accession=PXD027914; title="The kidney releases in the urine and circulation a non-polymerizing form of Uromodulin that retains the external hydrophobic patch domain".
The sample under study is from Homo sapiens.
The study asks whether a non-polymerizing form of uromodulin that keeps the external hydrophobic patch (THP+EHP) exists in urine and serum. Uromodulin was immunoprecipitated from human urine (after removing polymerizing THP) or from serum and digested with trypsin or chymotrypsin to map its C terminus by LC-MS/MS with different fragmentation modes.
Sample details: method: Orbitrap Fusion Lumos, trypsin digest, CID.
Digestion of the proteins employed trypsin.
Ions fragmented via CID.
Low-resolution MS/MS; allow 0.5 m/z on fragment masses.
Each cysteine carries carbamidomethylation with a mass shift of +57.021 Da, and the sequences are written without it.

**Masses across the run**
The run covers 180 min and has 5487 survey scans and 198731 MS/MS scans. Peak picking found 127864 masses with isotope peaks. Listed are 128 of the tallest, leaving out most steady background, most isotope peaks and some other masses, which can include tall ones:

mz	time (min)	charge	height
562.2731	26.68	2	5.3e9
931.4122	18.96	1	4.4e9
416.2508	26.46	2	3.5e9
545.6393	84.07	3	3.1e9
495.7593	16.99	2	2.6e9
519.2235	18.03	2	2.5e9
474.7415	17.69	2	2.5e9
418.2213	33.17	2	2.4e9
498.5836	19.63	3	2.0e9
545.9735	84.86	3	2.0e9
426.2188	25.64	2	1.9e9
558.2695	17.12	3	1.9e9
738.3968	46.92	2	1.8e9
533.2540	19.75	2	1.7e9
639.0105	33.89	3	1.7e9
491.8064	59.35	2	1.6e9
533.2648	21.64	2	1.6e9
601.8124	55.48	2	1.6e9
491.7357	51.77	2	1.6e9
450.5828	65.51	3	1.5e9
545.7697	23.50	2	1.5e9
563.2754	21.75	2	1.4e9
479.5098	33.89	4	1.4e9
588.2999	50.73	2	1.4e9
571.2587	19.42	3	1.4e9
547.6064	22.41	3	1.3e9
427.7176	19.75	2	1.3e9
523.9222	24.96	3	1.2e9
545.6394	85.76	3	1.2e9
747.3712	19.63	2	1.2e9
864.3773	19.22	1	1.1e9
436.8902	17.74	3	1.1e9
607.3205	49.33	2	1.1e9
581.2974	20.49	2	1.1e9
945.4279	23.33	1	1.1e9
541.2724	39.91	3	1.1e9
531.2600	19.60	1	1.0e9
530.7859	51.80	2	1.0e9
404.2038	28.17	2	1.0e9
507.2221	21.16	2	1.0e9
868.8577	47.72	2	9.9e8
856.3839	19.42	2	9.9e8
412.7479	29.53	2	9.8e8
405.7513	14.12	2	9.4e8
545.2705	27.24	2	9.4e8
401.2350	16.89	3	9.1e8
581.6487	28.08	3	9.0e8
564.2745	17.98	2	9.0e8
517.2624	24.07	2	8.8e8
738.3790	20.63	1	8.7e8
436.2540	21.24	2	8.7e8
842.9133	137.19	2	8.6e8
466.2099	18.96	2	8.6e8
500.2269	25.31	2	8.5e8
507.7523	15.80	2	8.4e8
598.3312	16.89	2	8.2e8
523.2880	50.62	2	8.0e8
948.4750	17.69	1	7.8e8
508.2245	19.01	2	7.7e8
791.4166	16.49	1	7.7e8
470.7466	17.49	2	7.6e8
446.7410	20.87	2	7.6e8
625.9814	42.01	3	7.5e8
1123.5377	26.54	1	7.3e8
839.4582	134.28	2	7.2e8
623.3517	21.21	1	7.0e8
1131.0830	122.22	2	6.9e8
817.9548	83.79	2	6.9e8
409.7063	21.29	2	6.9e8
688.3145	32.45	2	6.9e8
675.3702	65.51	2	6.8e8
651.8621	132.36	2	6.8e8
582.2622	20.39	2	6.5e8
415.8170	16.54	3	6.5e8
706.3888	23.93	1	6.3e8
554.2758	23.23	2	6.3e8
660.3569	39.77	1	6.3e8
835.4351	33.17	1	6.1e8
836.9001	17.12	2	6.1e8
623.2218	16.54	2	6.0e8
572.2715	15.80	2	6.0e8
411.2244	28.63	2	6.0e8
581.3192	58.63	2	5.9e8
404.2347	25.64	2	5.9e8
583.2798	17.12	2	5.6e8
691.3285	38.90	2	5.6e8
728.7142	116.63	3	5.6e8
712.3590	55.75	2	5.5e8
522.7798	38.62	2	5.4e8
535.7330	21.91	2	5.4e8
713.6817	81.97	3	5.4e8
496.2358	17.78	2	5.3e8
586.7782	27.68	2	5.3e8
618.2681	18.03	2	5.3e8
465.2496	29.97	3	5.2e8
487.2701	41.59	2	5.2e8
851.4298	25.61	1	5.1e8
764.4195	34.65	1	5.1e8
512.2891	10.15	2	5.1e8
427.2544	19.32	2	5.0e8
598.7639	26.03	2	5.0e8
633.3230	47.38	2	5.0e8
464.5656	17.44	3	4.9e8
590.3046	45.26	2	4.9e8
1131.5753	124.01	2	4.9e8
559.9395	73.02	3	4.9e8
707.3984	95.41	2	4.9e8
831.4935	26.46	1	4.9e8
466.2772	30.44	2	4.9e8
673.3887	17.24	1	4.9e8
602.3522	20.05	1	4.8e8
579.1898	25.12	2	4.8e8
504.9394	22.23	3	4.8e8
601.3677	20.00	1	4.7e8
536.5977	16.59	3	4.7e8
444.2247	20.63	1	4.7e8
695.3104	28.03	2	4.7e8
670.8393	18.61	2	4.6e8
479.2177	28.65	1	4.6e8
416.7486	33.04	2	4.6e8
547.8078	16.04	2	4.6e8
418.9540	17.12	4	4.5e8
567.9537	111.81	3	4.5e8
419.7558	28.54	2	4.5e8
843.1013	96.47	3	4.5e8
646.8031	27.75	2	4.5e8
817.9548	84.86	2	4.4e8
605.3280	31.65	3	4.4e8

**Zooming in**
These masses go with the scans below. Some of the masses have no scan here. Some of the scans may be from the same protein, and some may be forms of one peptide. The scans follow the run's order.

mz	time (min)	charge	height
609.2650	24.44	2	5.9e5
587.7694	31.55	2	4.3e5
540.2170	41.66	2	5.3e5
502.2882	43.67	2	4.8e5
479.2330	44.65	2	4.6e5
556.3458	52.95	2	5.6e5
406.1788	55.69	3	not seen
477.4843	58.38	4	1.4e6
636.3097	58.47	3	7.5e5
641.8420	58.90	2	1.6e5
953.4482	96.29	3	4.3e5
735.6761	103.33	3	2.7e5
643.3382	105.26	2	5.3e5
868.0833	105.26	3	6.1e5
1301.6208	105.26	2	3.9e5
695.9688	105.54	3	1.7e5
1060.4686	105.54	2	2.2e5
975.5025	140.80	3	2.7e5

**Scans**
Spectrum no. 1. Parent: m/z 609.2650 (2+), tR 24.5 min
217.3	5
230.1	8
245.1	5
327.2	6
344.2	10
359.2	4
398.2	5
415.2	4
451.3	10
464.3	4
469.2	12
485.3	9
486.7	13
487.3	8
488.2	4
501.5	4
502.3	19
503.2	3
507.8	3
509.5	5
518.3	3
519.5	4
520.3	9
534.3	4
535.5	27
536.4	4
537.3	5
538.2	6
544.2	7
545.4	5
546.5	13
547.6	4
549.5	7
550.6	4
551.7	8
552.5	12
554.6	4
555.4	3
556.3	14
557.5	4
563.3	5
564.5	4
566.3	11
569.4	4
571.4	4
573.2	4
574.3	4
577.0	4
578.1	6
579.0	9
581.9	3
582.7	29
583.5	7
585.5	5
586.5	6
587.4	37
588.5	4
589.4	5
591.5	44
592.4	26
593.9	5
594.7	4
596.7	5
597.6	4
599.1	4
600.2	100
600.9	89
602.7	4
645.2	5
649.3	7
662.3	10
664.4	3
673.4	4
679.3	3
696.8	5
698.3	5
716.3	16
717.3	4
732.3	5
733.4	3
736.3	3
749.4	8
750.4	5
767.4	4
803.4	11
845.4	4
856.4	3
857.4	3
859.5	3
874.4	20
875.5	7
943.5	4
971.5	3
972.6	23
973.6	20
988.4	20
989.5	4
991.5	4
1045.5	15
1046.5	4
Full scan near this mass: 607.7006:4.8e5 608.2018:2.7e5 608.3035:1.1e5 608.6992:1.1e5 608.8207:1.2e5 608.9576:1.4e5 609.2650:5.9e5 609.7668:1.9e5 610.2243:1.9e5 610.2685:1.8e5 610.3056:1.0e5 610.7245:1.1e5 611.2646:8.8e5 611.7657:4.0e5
First choice: SLGPNSCSANGPG (0.99)
Peak assignments: 344.2 y4, 415.2 y5, 502.3 y6, 662.3 y7, 749.4 y8, 469.2 b5, 556.3 b6, 716.3 b7, 803.4 b8, 874.4 b9, 988.4 b10, 1045.5 b11, 398.2 y5-NH3, 485.3 y6-NH3, 732.3 y8-NH3, 845.4 y9-H2O, 451.3 b5-H2O, 698.3 b7-H2O, 856.4 b9-H2O, 971.5 b10-NH3, 600.2 parent-H2O++, 503.2 y6 isotope, 557.5 b6 isotope, 717.3 b7 isotope, 750.4 y8 isotope, 875.5 b9 isotope, 989.5 b10 isotope, 1046.5 b11 isotope

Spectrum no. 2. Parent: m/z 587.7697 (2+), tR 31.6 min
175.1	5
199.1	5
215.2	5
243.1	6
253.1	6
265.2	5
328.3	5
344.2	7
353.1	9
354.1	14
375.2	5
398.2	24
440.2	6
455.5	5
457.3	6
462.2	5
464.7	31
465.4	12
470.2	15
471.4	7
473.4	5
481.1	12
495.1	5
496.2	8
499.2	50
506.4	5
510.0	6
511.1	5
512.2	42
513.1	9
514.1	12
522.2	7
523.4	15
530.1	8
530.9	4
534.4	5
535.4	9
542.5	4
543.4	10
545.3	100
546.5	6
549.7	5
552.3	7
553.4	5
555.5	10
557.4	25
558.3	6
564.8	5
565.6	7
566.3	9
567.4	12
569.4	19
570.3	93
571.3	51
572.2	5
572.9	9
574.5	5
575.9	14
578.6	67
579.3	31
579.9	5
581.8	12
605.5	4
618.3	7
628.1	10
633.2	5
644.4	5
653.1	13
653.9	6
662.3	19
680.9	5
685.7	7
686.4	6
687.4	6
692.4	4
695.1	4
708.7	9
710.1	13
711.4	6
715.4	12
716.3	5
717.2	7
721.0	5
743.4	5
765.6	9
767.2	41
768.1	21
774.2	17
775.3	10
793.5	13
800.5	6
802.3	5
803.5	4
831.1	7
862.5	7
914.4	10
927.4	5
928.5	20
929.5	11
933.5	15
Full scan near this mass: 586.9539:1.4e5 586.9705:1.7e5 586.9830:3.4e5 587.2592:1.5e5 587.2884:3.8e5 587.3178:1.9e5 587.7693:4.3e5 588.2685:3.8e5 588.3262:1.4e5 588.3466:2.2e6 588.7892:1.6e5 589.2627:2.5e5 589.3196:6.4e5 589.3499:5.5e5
First choice: MENGWSPTPR (0.90)
Peak assignments: 175.1 y1, 470.2 y4, 557.4 y5, 743.4 y6, 800.5 y7, 914.4 y8, 375.2 b3, 618.3 b5, 802.3 b7, 243.1 b2-H2O, 578.6 parent-H2O++, 558.3 y5 isotope

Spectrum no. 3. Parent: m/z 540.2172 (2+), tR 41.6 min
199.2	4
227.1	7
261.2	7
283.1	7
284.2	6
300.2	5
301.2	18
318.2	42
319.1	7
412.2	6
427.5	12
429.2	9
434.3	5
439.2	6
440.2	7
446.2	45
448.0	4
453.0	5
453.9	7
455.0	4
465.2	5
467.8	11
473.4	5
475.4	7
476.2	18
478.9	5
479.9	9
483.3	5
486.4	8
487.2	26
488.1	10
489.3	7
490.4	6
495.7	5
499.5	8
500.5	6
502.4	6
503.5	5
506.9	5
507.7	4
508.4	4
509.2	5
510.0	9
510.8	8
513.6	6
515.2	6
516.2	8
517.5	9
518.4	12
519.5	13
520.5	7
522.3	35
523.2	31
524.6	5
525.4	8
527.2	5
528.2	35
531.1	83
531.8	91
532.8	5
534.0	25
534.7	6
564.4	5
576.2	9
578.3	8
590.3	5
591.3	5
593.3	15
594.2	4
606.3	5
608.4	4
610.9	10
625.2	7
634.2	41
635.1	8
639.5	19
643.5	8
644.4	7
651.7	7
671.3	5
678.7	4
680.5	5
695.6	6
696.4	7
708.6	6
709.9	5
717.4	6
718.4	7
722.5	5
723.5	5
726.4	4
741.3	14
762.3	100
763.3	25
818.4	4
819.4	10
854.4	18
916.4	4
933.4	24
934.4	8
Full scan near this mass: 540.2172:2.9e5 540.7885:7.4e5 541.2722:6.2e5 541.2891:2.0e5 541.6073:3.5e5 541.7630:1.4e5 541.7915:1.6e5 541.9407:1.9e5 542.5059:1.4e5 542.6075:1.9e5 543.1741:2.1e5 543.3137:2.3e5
First choice: YYCFQGNQ (0.99)
Peak assignments: 261.2 y2, 318.2 y3, 446.2 y4, 593.3 y5, 487.2 b3, 634.2 b4, 762.3 b5, 819.4 b6, 933.4 b7, 301.2 y3-NH3, 429.2 y4-NH3, 531.1 parent-H2O++, 488.1 b3 isotope, 594.2 y5 isotope, 635.1 b4 isotope, 763.3 b5 isotope, 934.4 b7 isotope

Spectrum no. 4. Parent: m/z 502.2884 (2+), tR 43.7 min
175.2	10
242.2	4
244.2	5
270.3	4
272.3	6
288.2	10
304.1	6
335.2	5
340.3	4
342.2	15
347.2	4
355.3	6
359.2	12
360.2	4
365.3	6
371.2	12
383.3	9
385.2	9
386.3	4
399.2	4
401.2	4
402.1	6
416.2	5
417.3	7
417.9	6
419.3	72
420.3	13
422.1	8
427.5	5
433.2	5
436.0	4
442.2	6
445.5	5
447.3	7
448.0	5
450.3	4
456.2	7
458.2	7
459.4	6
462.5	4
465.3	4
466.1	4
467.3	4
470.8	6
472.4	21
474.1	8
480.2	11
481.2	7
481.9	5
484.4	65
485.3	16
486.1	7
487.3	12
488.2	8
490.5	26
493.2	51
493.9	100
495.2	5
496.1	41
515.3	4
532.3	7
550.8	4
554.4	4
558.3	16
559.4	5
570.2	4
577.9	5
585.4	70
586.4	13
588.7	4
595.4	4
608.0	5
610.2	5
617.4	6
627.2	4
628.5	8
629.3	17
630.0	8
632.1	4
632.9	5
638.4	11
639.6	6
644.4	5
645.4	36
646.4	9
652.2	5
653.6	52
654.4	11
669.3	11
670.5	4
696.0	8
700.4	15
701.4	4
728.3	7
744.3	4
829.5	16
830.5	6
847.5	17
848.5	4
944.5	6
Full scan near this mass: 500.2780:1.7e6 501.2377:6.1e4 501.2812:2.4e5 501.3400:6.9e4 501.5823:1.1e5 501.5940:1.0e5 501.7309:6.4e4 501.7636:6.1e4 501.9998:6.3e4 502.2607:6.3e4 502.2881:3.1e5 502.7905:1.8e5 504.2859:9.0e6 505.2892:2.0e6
First choice: RFDILPSR (0.99)
Peak assignments: 175.2 y1, 359.2 y3, 472.4 y4, 585.4 y5, 700.4 y6, 847.5 y7, 304.1 b2, 419.3 b3, 532.3 b4, 645.4 b5, 829.5 b7, 244.2 y2-H2O, 342.2 y3-NH3, 401.2 b3-H2O, 402.1 b3-NH3, 515.3 b4-NH3, 493.2 parent-H2O++, 420.3 b3 isotope, 586.4 y5 isotope, 646.4 b5 isotope, 701.4 y6 isotope, 848.5 y7 isotope

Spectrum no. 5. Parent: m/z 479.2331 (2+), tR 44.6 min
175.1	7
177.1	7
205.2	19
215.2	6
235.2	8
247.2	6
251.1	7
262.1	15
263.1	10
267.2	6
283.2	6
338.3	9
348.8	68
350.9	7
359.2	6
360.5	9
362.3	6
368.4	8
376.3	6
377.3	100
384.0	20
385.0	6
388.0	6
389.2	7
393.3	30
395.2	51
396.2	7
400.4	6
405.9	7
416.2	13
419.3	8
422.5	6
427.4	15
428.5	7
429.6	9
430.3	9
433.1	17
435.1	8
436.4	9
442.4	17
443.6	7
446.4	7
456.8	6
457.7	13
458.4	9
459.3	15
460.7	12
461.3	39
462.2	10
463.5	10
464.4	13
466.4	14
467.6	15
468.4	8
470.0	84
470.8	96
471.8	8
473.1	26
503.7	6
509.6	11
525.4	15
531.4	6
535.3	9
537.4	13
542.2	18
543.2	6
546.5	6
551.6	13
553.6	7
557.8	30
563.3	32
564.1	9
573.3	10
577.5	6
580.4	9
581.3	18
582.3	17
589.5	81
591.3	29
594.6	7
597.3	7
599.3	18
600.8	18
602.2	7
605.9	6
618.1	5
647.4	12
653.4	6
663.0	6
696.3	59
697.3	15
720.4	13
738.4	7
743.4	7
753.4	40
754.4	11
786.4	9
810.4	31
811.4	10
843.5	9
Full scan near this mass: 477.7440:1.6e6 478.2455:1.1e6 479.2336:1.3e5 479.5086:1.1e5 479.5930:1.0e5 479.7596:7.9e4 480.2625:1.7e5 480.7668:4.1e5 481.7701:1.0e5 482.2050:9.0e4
First choice: FGGPGFGYR (0.99)
Peak assignments: 175.1 y1, 338.3 y2, 395.2 y3, 542.2 y4, 599.3 y5, 696.3 y6, 348.8 y6++, 753.4 y7, 377.3 y7++, 810.4 y8, 205.2 b2, 262.1 b3, 359.2 b4, 416.2 b5, 563.3 b6, 602.2 b7-H2O, 177.1 a2, 470.0 parent-H2O++, 396.2 y3 isotope, 543.2 y4 isotope, 564.1 b6 isotope, 697.3 y6 isotope, 754.4 y7 isotope, 811.4 y8 isotope

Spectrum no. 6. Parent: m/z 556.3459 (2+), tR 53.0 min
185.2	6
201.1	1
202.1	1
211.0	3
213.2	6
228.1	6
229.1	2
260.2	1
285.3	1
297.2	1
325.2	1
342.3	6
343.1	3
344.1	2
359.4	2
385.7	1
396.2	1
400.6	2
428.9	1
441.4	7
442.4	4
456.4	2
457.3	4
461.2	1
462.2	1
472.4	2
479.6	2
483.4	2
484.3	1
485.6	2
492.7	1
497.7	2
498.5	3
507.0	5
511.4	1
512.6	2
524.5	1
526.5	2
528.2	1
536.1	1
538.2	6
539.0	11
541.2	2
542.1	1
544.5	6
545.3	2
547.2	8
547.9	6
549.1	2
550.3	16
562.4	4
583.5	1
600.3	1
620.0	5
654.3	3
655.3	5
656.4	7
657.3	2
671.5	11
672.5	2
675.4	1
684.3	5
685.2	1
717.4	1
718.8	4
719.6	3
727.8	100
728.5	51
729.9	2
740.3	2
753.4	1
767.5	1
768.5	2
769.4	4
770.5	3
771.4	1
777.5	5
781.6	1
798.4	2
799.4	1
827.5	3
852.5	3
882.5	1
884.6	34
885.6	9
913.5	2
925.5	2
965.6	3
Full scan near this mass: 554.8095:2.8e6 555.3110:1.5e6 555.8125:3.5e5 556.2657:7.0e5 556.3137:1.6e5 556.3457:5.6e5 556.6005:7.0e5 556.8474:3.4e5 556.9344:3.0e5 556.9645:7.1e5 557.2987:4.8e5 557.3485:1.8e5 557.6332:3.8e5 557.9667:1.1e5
First choice: VQGGVAQLVIK (0.99)
Peak assignments: 671.5 y6, 827.5 y8, 884.6 y9, 228.1 b2, 441.4 b5, 852.5 b9, 965.6 b10, 672.5 y6 isotope, 885.6 y9 isotope

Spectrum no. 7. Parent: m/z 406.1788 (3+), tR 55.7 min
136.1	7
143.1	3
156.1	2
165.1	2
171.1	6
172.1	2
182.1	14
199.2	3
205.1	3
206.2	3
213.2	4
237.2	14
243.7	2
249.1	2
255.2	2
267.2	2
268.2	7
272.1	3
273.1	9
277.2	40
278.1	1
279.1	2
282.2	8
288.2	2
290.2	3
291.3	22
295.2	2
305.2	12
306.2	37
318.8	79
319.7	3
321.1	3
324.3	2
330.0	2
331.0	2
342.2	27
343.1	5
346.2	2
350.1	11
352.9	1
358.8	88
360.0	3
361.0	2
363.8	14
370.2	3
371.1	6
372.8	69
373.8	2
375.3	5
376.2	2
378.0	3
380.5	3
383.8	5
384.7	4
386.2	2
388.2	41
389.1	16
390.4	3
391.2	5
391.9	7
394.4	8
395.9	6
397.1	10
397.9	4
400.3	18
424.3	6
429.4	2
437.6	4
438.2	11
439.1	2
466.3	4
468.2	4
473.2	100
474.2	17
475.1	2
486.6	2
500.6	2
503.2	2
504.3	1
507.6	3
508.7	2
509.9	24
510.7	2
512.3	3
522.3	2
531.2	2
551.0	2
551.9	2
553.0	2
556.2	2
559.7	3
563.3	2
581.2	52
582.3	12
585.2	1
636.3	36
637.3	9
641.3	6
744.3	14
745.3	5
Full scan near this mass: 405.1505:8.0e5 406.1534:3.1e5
First choice: DSHAGLYMWH (0.99)
Peak assignments: 156.1 y1, 342.2 y2, 473.2 y3, 237.2 y3++, 636.3 y4, 318.8 y4++, 468.2 b5, 581.2 b6, 291.3 b6++, 744.3 b7, 372.8 b7++, 438.2 b8++, 363.8 b7-H2O++, 400.3 parent-H2O+++, 136.1 imm. Y, 474.2 y3 isotope, 582.3 b6 isotope, 637.3 y4 isotope, 745.3 b7 isotope

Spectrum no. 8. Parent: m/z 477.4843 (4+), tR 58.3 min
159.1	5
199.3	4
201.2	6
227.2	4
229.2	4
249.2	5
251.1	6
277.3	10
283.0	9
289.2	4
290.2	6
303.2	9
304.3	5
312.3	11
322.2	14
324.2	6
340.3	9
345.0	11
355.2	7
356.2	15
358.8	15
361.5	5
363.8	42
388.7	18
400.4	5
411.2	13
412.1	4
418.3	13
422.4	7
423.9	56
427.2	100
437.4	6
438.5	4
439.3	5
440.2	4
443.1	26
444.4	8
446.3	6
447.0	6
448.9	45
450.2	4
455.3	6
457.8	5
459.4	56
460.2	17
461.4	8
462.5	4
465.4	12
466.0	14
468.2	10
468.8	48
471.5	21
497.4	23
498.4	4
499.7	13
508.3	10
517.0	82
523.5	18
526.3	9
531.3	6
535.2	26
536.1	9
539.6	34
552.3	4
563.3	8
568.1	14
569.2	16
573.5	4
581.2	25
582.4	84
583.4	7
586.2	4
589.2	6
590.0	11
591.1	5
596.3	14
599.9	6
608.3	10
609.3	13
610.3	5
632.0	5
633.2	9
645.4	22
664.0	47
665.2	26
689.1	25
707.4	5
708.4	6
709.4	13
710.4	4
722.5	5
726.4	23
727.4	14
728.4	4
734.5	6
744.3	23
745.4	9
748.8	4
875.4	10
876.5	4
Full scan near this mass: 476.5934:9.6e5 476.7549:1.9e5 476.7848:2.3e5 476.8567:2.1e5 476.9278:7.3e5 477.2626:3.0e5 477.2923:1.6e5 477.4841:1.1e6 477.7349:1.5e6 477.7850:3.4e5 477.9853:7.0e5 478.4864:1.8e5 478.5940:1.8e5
Against scan 7, this peptide measures about 690.39 Da heavier. Recurring here: scan 7's b5, b6 and b7. Shifted by that mass, divided by the ion's charge: that scan's y3++ to 582.4 (y9++ here), y4++ to 664.0 (y10++ here).
First choice: DSHAGLYMWHLVGHQR (0.99)
Peak assignments: 303.2 y2, 497.4 y4, 596.3 y5, 709.4 y6, 423.9 y7++, 517.0 y8++, 582.4 y9++, 664.0 y10++, 443.1 y10+++, 523.5 y13+++, 569.2 y14+++, 340.3 b3, 411.2 b4, 468.2 b5, 581.2 b6, 744.3 b7, 875.4 b8, 531.3 b9++, 599.9 b10++, 450.2 b5-H2O, 563.3 b6-H2O, 159.1 imm. W, 412.1 b4 isotope, 498.4 y4 isotope, 710.4 y6 isotope, 745.4 b7 isotope, 876.5 b8 isotope

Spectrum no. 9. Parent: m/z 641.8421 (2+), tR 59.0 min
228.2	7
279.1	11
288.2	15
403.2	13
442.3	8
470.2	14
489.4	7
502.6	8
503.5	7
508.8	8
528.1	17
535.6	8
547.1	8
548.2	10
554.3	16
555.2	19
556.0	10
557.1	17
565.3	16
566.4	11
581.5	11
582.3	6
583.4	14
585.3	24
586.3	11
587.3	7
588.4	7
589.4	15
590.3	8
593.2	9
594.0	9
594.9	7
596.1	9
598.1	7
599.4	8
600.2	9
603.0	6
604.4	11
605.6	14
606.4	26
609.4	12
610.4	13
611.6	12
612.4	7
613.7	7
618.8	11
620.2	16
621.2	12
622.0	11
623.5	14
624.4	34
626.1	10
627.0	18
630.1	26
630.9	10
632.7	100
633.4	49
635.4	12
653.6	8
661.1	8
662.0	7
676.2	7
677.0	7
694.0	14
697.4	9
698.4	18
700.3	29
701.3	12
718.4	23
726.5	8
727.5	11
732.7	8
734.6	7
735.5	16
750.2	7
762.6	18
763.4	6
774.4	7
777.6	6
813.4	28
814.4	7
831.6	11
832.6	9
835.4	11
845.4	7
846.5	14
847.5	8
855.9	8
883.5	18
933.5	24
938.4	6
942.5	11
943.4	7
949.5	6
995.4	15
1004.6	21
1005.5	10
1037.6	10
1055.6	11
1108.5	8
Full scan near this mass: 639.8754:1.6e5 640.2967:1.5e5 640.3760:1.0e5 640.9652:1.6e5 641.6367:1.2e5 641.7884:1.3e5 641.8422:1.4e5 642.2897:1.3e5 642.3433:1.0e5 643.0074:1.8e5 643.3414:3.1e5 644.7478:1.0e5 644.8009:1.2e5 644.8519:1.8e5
First choice: LNLEIDPNAQR (0.99)
Peak assignments: 585.3 y5, 700.3 y6, 813.4 y7, 942.5 y8, 1055.6 y9, 228.2 b2, 470.2 b4, 583.4 b5, 698.4 b6, 1108.5 b10, 565.3 b5-H2O, 442.3 a4, 632.7 parent-H2O++, 586.3 y5 isotope, 701.3 y6 isotope, 814.4 y7 isotope, 943.4 y8 isotope

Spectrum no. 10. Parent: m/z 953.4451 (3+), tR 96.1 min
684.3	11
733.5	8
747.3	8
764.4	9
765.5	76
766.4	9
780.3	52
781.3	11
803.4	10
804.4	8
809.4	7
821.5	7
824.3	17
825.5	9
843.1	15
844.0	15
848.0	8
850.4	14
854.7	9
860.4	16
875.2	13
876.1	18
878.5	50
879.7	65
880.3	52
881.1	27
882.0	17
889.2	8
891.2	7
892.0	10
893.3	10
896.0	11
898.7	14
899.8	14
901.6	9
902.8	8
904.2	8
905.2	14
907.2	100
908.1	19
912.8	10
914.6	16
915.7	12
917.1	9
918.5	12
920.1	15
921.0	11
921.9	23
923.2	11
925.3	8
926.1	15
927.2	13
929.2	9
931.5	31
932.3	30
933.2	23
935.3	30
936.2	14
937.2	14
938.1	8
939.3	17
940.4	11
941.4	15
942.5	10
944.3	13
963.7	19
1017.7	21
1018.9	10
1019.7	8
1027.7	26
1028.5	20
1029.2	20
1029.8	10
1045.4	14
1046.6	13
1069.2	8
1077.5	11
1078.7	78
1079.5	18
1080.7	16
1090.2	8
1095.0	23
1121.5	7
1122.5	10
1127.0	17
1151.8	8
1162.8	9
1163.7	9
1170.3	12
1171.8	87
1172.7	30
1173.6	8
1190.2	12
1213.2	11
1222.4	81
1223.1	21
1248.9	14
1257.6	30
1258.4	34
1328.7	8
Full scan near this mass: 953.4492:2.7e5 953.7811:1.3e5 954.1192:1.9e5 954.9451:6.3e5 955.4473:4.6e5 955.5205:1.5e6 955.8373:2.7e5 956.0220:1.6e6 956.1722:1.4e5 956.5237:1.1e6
First choice: SGAQATWTELPWPHEKVDGALCM(+15.99)EK at M+1 (0.65)
Peak assignments: 824.3 y7, 939.3 y8, 765.5 y13++, 907.2 y15++, 963.7 y16++, 1078.7 y18++, 1171.8 y19++, 1222.4 y20++, 1257.6 y21++, 803.4 b8, 1045.4 b10, 1328.7 b12, 1017.7 b18++, 825.5 y7 isotope, 940.4 y8 isotope

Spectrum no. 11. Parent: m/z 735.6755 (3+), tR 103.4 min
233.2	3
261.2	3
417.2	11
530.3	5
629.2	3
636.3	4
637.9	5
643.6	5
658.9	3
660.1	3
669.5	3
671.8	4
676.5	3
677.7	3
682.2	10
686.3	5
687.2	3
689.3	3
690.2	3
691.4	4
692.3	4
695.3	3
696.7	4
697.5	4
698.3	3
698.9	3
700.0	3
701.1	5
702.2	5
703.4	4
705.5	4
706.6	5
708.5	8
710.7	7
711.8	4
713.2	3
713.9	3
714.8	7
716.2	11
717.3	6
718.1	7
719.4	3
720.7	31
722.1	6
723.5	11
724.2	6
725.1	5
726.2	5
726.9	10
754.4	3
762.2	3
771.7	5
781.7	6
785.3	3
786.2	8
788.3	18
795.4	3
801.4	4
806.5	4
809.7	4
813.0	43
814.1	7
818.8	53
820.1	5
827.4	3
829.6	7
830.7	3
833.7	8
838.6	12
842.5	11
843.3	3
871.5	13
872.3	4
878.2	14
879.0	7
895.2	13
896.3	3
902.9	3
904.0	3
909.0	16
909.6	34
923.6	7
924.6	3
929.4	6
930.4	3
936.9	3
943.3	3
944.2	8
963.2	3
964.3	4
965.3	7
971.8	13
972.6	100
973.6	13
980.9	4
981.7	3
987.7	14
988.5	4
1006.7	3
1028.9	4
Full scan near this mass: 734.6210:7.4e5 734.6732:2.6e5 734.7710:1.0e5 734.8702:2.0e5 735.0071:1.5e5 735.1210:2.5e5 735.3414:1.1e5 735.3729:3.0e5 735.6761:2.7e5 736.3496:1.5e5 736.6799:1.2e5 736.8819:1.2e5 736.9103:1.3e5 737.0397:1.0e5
First choice: MQCESPPVYSGYYLLGQGR (0.90)
Peak assignments: 417.2 y4, 530.3 y5, 806.5 y7, 636.3 b5, 929.4 b8, 838.6 b14++, 895.2 b15++, 987.7 b17++, 788.3 y7-H2O, 716.2 b6-NH3, 717.3 b6-NH3 isotope, 930.4 b8 isotope

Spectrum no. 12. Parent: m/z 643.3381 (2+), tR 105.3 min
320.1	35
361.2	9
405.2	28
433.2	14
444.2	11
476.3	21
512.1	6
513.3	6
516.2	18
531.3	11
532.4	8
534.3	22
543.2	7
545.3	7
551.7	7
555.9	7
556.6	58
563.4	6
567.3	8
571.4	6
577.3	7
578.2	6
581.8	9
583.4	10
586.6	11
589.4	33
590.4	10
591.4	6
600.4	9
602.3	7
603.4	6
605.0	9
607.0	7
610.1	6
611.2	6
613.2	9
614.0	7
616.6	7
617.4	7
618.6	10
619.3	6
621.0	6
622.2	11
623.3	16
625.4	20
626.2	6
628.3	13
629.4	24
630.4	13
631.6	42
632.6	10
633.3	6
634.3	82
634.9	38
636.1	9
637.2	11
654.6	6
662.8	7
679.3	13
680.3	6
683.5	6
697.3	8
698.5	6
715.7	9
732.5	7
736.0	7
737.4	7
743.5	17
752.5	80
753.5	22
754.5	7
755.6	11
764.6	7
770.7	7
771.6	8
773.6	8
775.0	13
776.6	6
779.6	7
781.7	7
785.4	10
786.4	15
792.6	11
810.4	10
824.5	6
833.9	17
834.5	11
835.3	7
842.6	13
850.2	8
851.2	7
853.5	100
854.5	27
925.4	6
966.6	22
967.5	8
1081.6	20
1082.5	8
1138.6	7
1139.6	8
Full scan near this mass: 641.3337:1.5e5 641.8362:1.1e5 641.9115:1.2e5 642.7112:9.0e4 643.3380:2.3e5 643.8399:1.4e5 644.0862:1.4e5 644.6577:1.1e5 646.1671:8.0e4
First choice: FGN(+0.98)LTYLN(+0.98)LTK (0.98)
Peak assignments: 361.2 y3, 476.3 y4, 589.4 y5, 752.5 y6, 853.5 y7, 966.6 y8, 1081.6 y9, 1138.6 y10, 320.1 b3, 433.2 b4, 534.3 b5, 697.3 b6, 810.4 b7, 925.4 b8, 1139.6 b10, 571.4 y5-H2O, 516.2 b5-H2O, 679.3 b6-H2O, 405.2 a4, 634.3 parent-H2O++, 590.4 y5 isotope, 753.5 y6 isotope, 854.5 y7 isotope, 967.5 y8 isotope, 1082.5 y9 isotope

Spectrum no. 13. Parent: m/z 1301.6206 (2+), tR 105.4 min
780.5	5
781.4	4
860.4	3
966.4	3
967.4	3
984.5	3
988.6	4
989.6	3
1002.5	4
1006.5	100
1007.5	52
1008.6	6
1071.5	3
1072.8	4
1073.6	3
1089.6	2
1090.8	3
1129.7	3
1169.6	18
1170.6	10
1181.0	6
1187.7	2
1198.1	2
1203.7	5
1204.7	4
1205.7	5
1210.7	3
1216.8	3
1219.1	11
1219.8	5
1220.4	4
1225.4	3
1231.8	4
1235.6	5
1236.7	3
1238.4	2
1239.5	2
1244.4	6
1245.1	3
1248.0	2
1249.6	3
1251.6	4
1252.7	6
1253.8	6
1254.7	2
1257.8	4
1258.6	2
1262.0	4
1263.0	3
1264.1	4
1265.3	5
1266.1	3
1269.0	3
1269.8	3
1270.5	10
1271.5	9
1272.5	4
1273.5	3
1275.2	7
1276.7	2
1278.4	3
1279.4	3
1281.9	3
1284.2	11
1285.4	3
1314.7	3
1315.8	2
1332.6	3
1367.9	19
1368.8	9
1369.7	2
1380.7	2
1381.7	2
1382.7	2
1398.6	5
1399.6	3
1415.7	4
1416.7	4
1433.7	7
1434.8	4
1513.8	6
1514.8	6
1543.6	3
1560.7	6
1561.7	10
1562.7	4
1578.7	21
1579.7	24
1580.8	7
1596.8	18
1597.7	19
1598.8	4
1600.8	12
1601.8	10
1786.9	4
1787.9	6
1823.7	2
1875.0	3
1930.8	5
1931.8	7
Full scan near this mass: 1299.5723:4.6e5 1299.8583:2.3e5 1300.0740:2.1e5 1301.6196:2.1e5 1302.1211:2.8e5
First choice: NTEILTGSWSDQTYPEGTQAIYK (0.99)
Peak assignments: 780.5 y7, 1006.5 y9, 1169.6 y10, 1270.5 y11, 1513.8 y13, 1600.8 y14, 1786.9 y15, 1930.8 y17, 1002.5 b9, 1089.6 b10, 1332.6 b12, 1433.7 b13, 1596.8 b14, 988.6 y9-H2O, 1252.7 y11-H2O, 984.5 b9-H2O, 1071.5 b10-H2O, 1314.7 b12-H2O, 1415.7 b13-H2O, 1578.7 b14-H2O, 1579.7 b14-NH3, 1007.5 y9 isotope, 1170.6 y10 isotope, 1271.5 y11 isotope, 1315.8 b12-H2O isotope, 1434.8 b13 isotope, 1514.8 y13 isotope, 1580.8 b14-NH3 isotope, 1597.7 b14 isotope, 1601.8 y14 isotope

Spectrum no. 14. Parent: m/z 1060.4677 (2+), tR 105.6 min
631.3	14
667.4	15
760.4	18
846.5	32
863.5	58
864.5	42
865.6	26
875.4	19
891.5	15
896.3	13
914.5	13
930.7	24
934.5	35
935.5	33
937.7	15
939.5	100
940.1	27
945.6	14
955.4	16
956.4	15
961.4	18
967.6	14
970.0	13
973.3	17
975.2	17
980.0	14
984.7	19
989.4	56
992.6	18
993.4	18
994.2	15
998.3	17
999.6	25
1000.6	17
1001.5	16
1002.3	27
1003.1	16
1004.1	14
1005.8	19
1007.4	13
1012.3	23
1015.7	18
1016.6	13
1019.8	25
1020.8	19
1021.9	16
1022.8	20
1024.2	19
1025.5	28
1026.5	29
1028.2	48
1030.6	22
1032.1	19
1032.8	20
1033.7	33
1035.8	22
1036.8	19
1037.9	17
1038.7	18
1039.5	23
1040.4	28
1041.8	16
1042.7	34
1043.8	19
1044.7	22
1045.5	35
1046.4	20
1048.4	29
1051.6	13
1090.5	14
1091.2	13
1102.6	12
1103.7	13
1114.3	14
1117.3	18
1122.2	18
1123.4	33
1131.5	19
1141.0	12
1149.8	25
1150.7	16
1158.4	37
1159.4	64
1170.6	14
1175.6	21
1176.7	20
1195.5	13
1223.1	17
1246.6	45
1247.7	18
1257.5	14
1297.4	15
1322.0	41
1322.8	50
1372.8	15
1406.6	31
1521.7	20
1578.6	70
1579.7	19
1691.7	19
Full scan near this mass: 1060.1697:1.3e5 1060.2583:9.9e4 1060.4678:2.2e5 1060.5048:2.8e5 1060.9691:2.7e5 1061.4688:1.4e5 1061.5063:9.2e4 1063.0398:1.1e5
First choice: LEWLGN(+0.98)CSGLNDETYGYK (0.98)
Peak assignments: 631.3 y5, 760.4 y6, 875.4 y7, 989.4 y8, 1102.6 y9, 1159.4 y10, 1246.6 y11, 1406.6 y12, 1521.7 y13, 1578.6 y14, 1691.7 y15, 846.5 y15++, 939.5 y16++, 961.4 b8, 1131.5 b10, 1051.6 parent-H2O++, 1247.7 y11 isotope, 1579.7 y14 isotope

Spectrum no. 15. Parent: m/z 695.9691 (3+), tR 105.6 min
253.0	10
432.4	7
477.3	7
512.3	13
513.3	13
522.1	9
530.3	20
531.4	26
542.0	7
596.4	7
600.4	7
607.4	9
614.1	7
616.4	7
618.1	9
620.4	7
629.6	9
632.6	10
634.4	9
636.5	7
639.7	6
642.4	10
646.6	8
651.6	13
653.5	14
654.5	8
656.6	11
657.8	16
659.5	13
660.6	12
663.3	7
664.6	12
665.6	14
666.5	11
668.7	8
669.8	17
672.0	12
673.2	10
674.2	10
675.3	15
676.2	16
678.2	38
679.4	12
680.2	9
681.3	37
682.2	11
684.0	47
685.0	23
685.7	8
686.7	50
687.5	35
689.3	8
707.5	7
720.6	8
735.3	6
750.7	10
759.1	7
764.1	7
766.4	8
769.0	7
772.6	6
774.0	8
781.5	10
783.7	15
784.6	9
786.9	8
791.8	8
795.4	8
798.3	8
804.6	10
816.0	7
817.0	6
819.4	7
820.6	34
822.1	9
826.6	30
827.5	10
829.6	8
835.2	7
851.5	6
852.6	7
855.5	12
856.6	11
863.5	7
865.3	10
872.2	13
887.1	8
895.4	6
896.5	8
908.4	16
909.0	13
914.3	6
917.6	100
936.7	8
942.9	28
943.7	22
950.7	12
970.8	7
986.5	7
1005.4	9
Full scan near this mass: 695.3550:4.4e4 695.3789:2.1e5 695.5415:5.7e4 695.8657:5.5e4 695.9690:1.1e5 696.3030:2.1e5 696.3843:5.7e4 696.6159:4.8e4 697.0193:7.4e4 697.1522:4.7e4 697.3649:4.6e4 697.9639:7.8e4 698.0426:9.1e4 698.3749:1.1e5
First choice: DHPESYHSFMWNNFFK (0.75)
Peak assignments: 855.5 y6, 986.5 y7, 804.6 y12++, 917.6 y14++, 253.0 b2, 477.3 b8++, 616.4 b10++, 766.4 b12++

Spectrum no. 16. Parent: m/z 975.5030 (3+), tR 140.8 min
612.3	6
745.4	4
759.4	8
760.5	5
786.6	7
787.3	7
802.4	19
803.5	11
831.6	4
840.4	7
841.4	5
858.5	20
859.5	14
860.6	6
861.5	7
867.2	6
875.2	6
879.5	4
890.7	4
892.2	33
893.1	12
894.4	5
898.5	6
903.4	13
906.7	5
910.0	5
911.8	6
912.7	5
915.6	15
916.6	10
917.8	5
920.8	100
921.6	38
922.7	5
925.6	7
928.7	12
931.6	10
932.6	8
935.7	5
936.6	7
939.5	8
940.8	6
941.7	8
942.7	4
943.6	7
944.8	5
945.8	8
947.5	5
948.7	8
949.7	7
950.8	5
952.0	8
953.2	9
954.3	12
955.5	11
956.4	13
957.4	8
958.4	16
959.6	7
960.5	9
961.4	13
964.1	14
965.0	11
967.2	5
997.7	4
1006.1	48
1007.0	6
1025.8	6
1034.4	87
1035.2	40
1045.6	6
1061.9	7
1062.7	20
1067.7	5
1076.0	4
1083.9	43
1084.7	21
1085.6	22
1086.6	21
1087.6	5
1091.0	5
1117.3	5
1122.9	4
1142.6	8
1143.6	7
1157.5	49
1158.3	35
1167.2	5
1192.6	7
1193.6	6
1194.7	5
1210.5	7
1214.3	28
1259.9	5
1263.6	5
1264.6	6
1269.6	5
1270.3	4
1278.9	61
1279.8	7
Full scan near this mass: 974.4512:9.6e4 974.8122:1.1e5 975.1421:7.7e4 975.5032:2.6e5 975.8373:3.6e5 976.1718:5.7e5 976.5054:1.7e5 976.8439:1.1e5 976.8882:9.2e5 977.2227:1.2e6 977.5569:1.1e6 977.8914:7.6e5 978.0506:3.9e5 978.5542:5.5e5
First choice: AAGGIELFVGGIGPDGHIAFNEPGSSLVSR (0.90)
Peak assignments: 802.4 y8, 1045.6 y10, 1192.6 y11, 1263.6 y12, 892.2 y17++, 920.8 y18++, 1034.4 y21++, 1083.9 y22++, 1157.5 y23++, 952.0 y29+++, 612.3 b7, 759.4 b8, 858.5 b9, 915.6 b10, 1085.6 b12, 1142.6 b13, 931.6 y9 or b20-H2O++, 803.5 y8 isotope, 859.5 b9 isotope, 916.6 b10 isotope, 1143.6 b13 isotope, 1193.6 y11 isotope

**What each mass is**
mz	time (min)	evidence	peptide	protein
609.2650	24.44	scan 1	SLGPNSCSANGPG	HPX
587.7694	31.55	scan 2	MENGWSPTPR	CFH
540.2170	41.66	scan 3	YYCFQGNQ	HPX
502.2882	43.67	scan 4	RFDILPSR	TGM3
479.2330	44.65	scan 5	FGGPGFGYR	KRT84 (or a close relative), a contaminant
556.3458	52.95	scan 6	VQGGVAQLVIK	SECTM1
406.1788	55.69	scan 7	DSHAGLYMWH	SECTM1
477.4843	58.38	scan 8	DSHAGLYMWHLVGHQR	SECTM1
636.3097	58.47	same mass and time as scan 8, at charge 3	DSHAGLYMWHLVGHQR	SECTM1
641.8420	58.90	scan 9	LNLEIDPNAQR	KRT84 (or a close relative), a contaminant
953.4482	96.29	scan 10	SGAQATWTELPWPHEKVDGALCM(+15.99)EK at M+1 (uncertain)	HPX, if the peptide is right
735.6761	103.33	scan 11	MQCESPPVYSGYYLLGQGR	ELFN1
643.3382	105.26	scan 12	FGN(+0.98)LTYLN(+0.98)LTK	ELFN1
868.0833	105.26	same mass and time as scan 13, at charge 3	NTEILTGSWSDQTYPEGTQAIYK	CFH
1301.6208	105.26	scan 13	NTEILTGSWSDQTYPEGTQAIYK	CFH
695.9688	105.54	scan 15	DHPESYHSFMWNNFFK (uncertain)	GNPDA1, if the peptide is right
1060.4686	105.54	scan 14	LEWLGN(+0.98)CSGLNDETYGYK	ATP1B1
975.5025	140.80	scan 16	AAGGIELFVGGIGPDGHIAFNEPGSSLVSR	GNPDA1

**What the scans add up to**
- Scans 1 and 3: 2 peptides of Hemopexin (HPX, P02790). These scans cover residues 198-205 and 412-424 of its 462 residues. Scan 10 may belong here too.
- Scans 2 and 13: 2 peptides of Complement factor H (CFH, P08603). These scans cover residues 29-51 and 432-441 of its 1231 residues.
- Scans 5 and 9: 2 peptides of Keratin, type II cuticular Hb4 (KRT84, Q9NSB2), a common contaminant. These scans cover residues 117-125 and 150-160 of its 600 residues.
- Scans 6, 7 and 8: 3 peptides of Secreted and transmembrane protein 1 (SECTM1, Q8WVN6). These scans cover residues 95-105 and 109-124 of its 248 residues.
- Scans 11 and 12: 2 peptides of Protein ELFN1 (ELFN1, P0C7U0). These scans cover residues 83-93 and 218-236 of its 828 residues.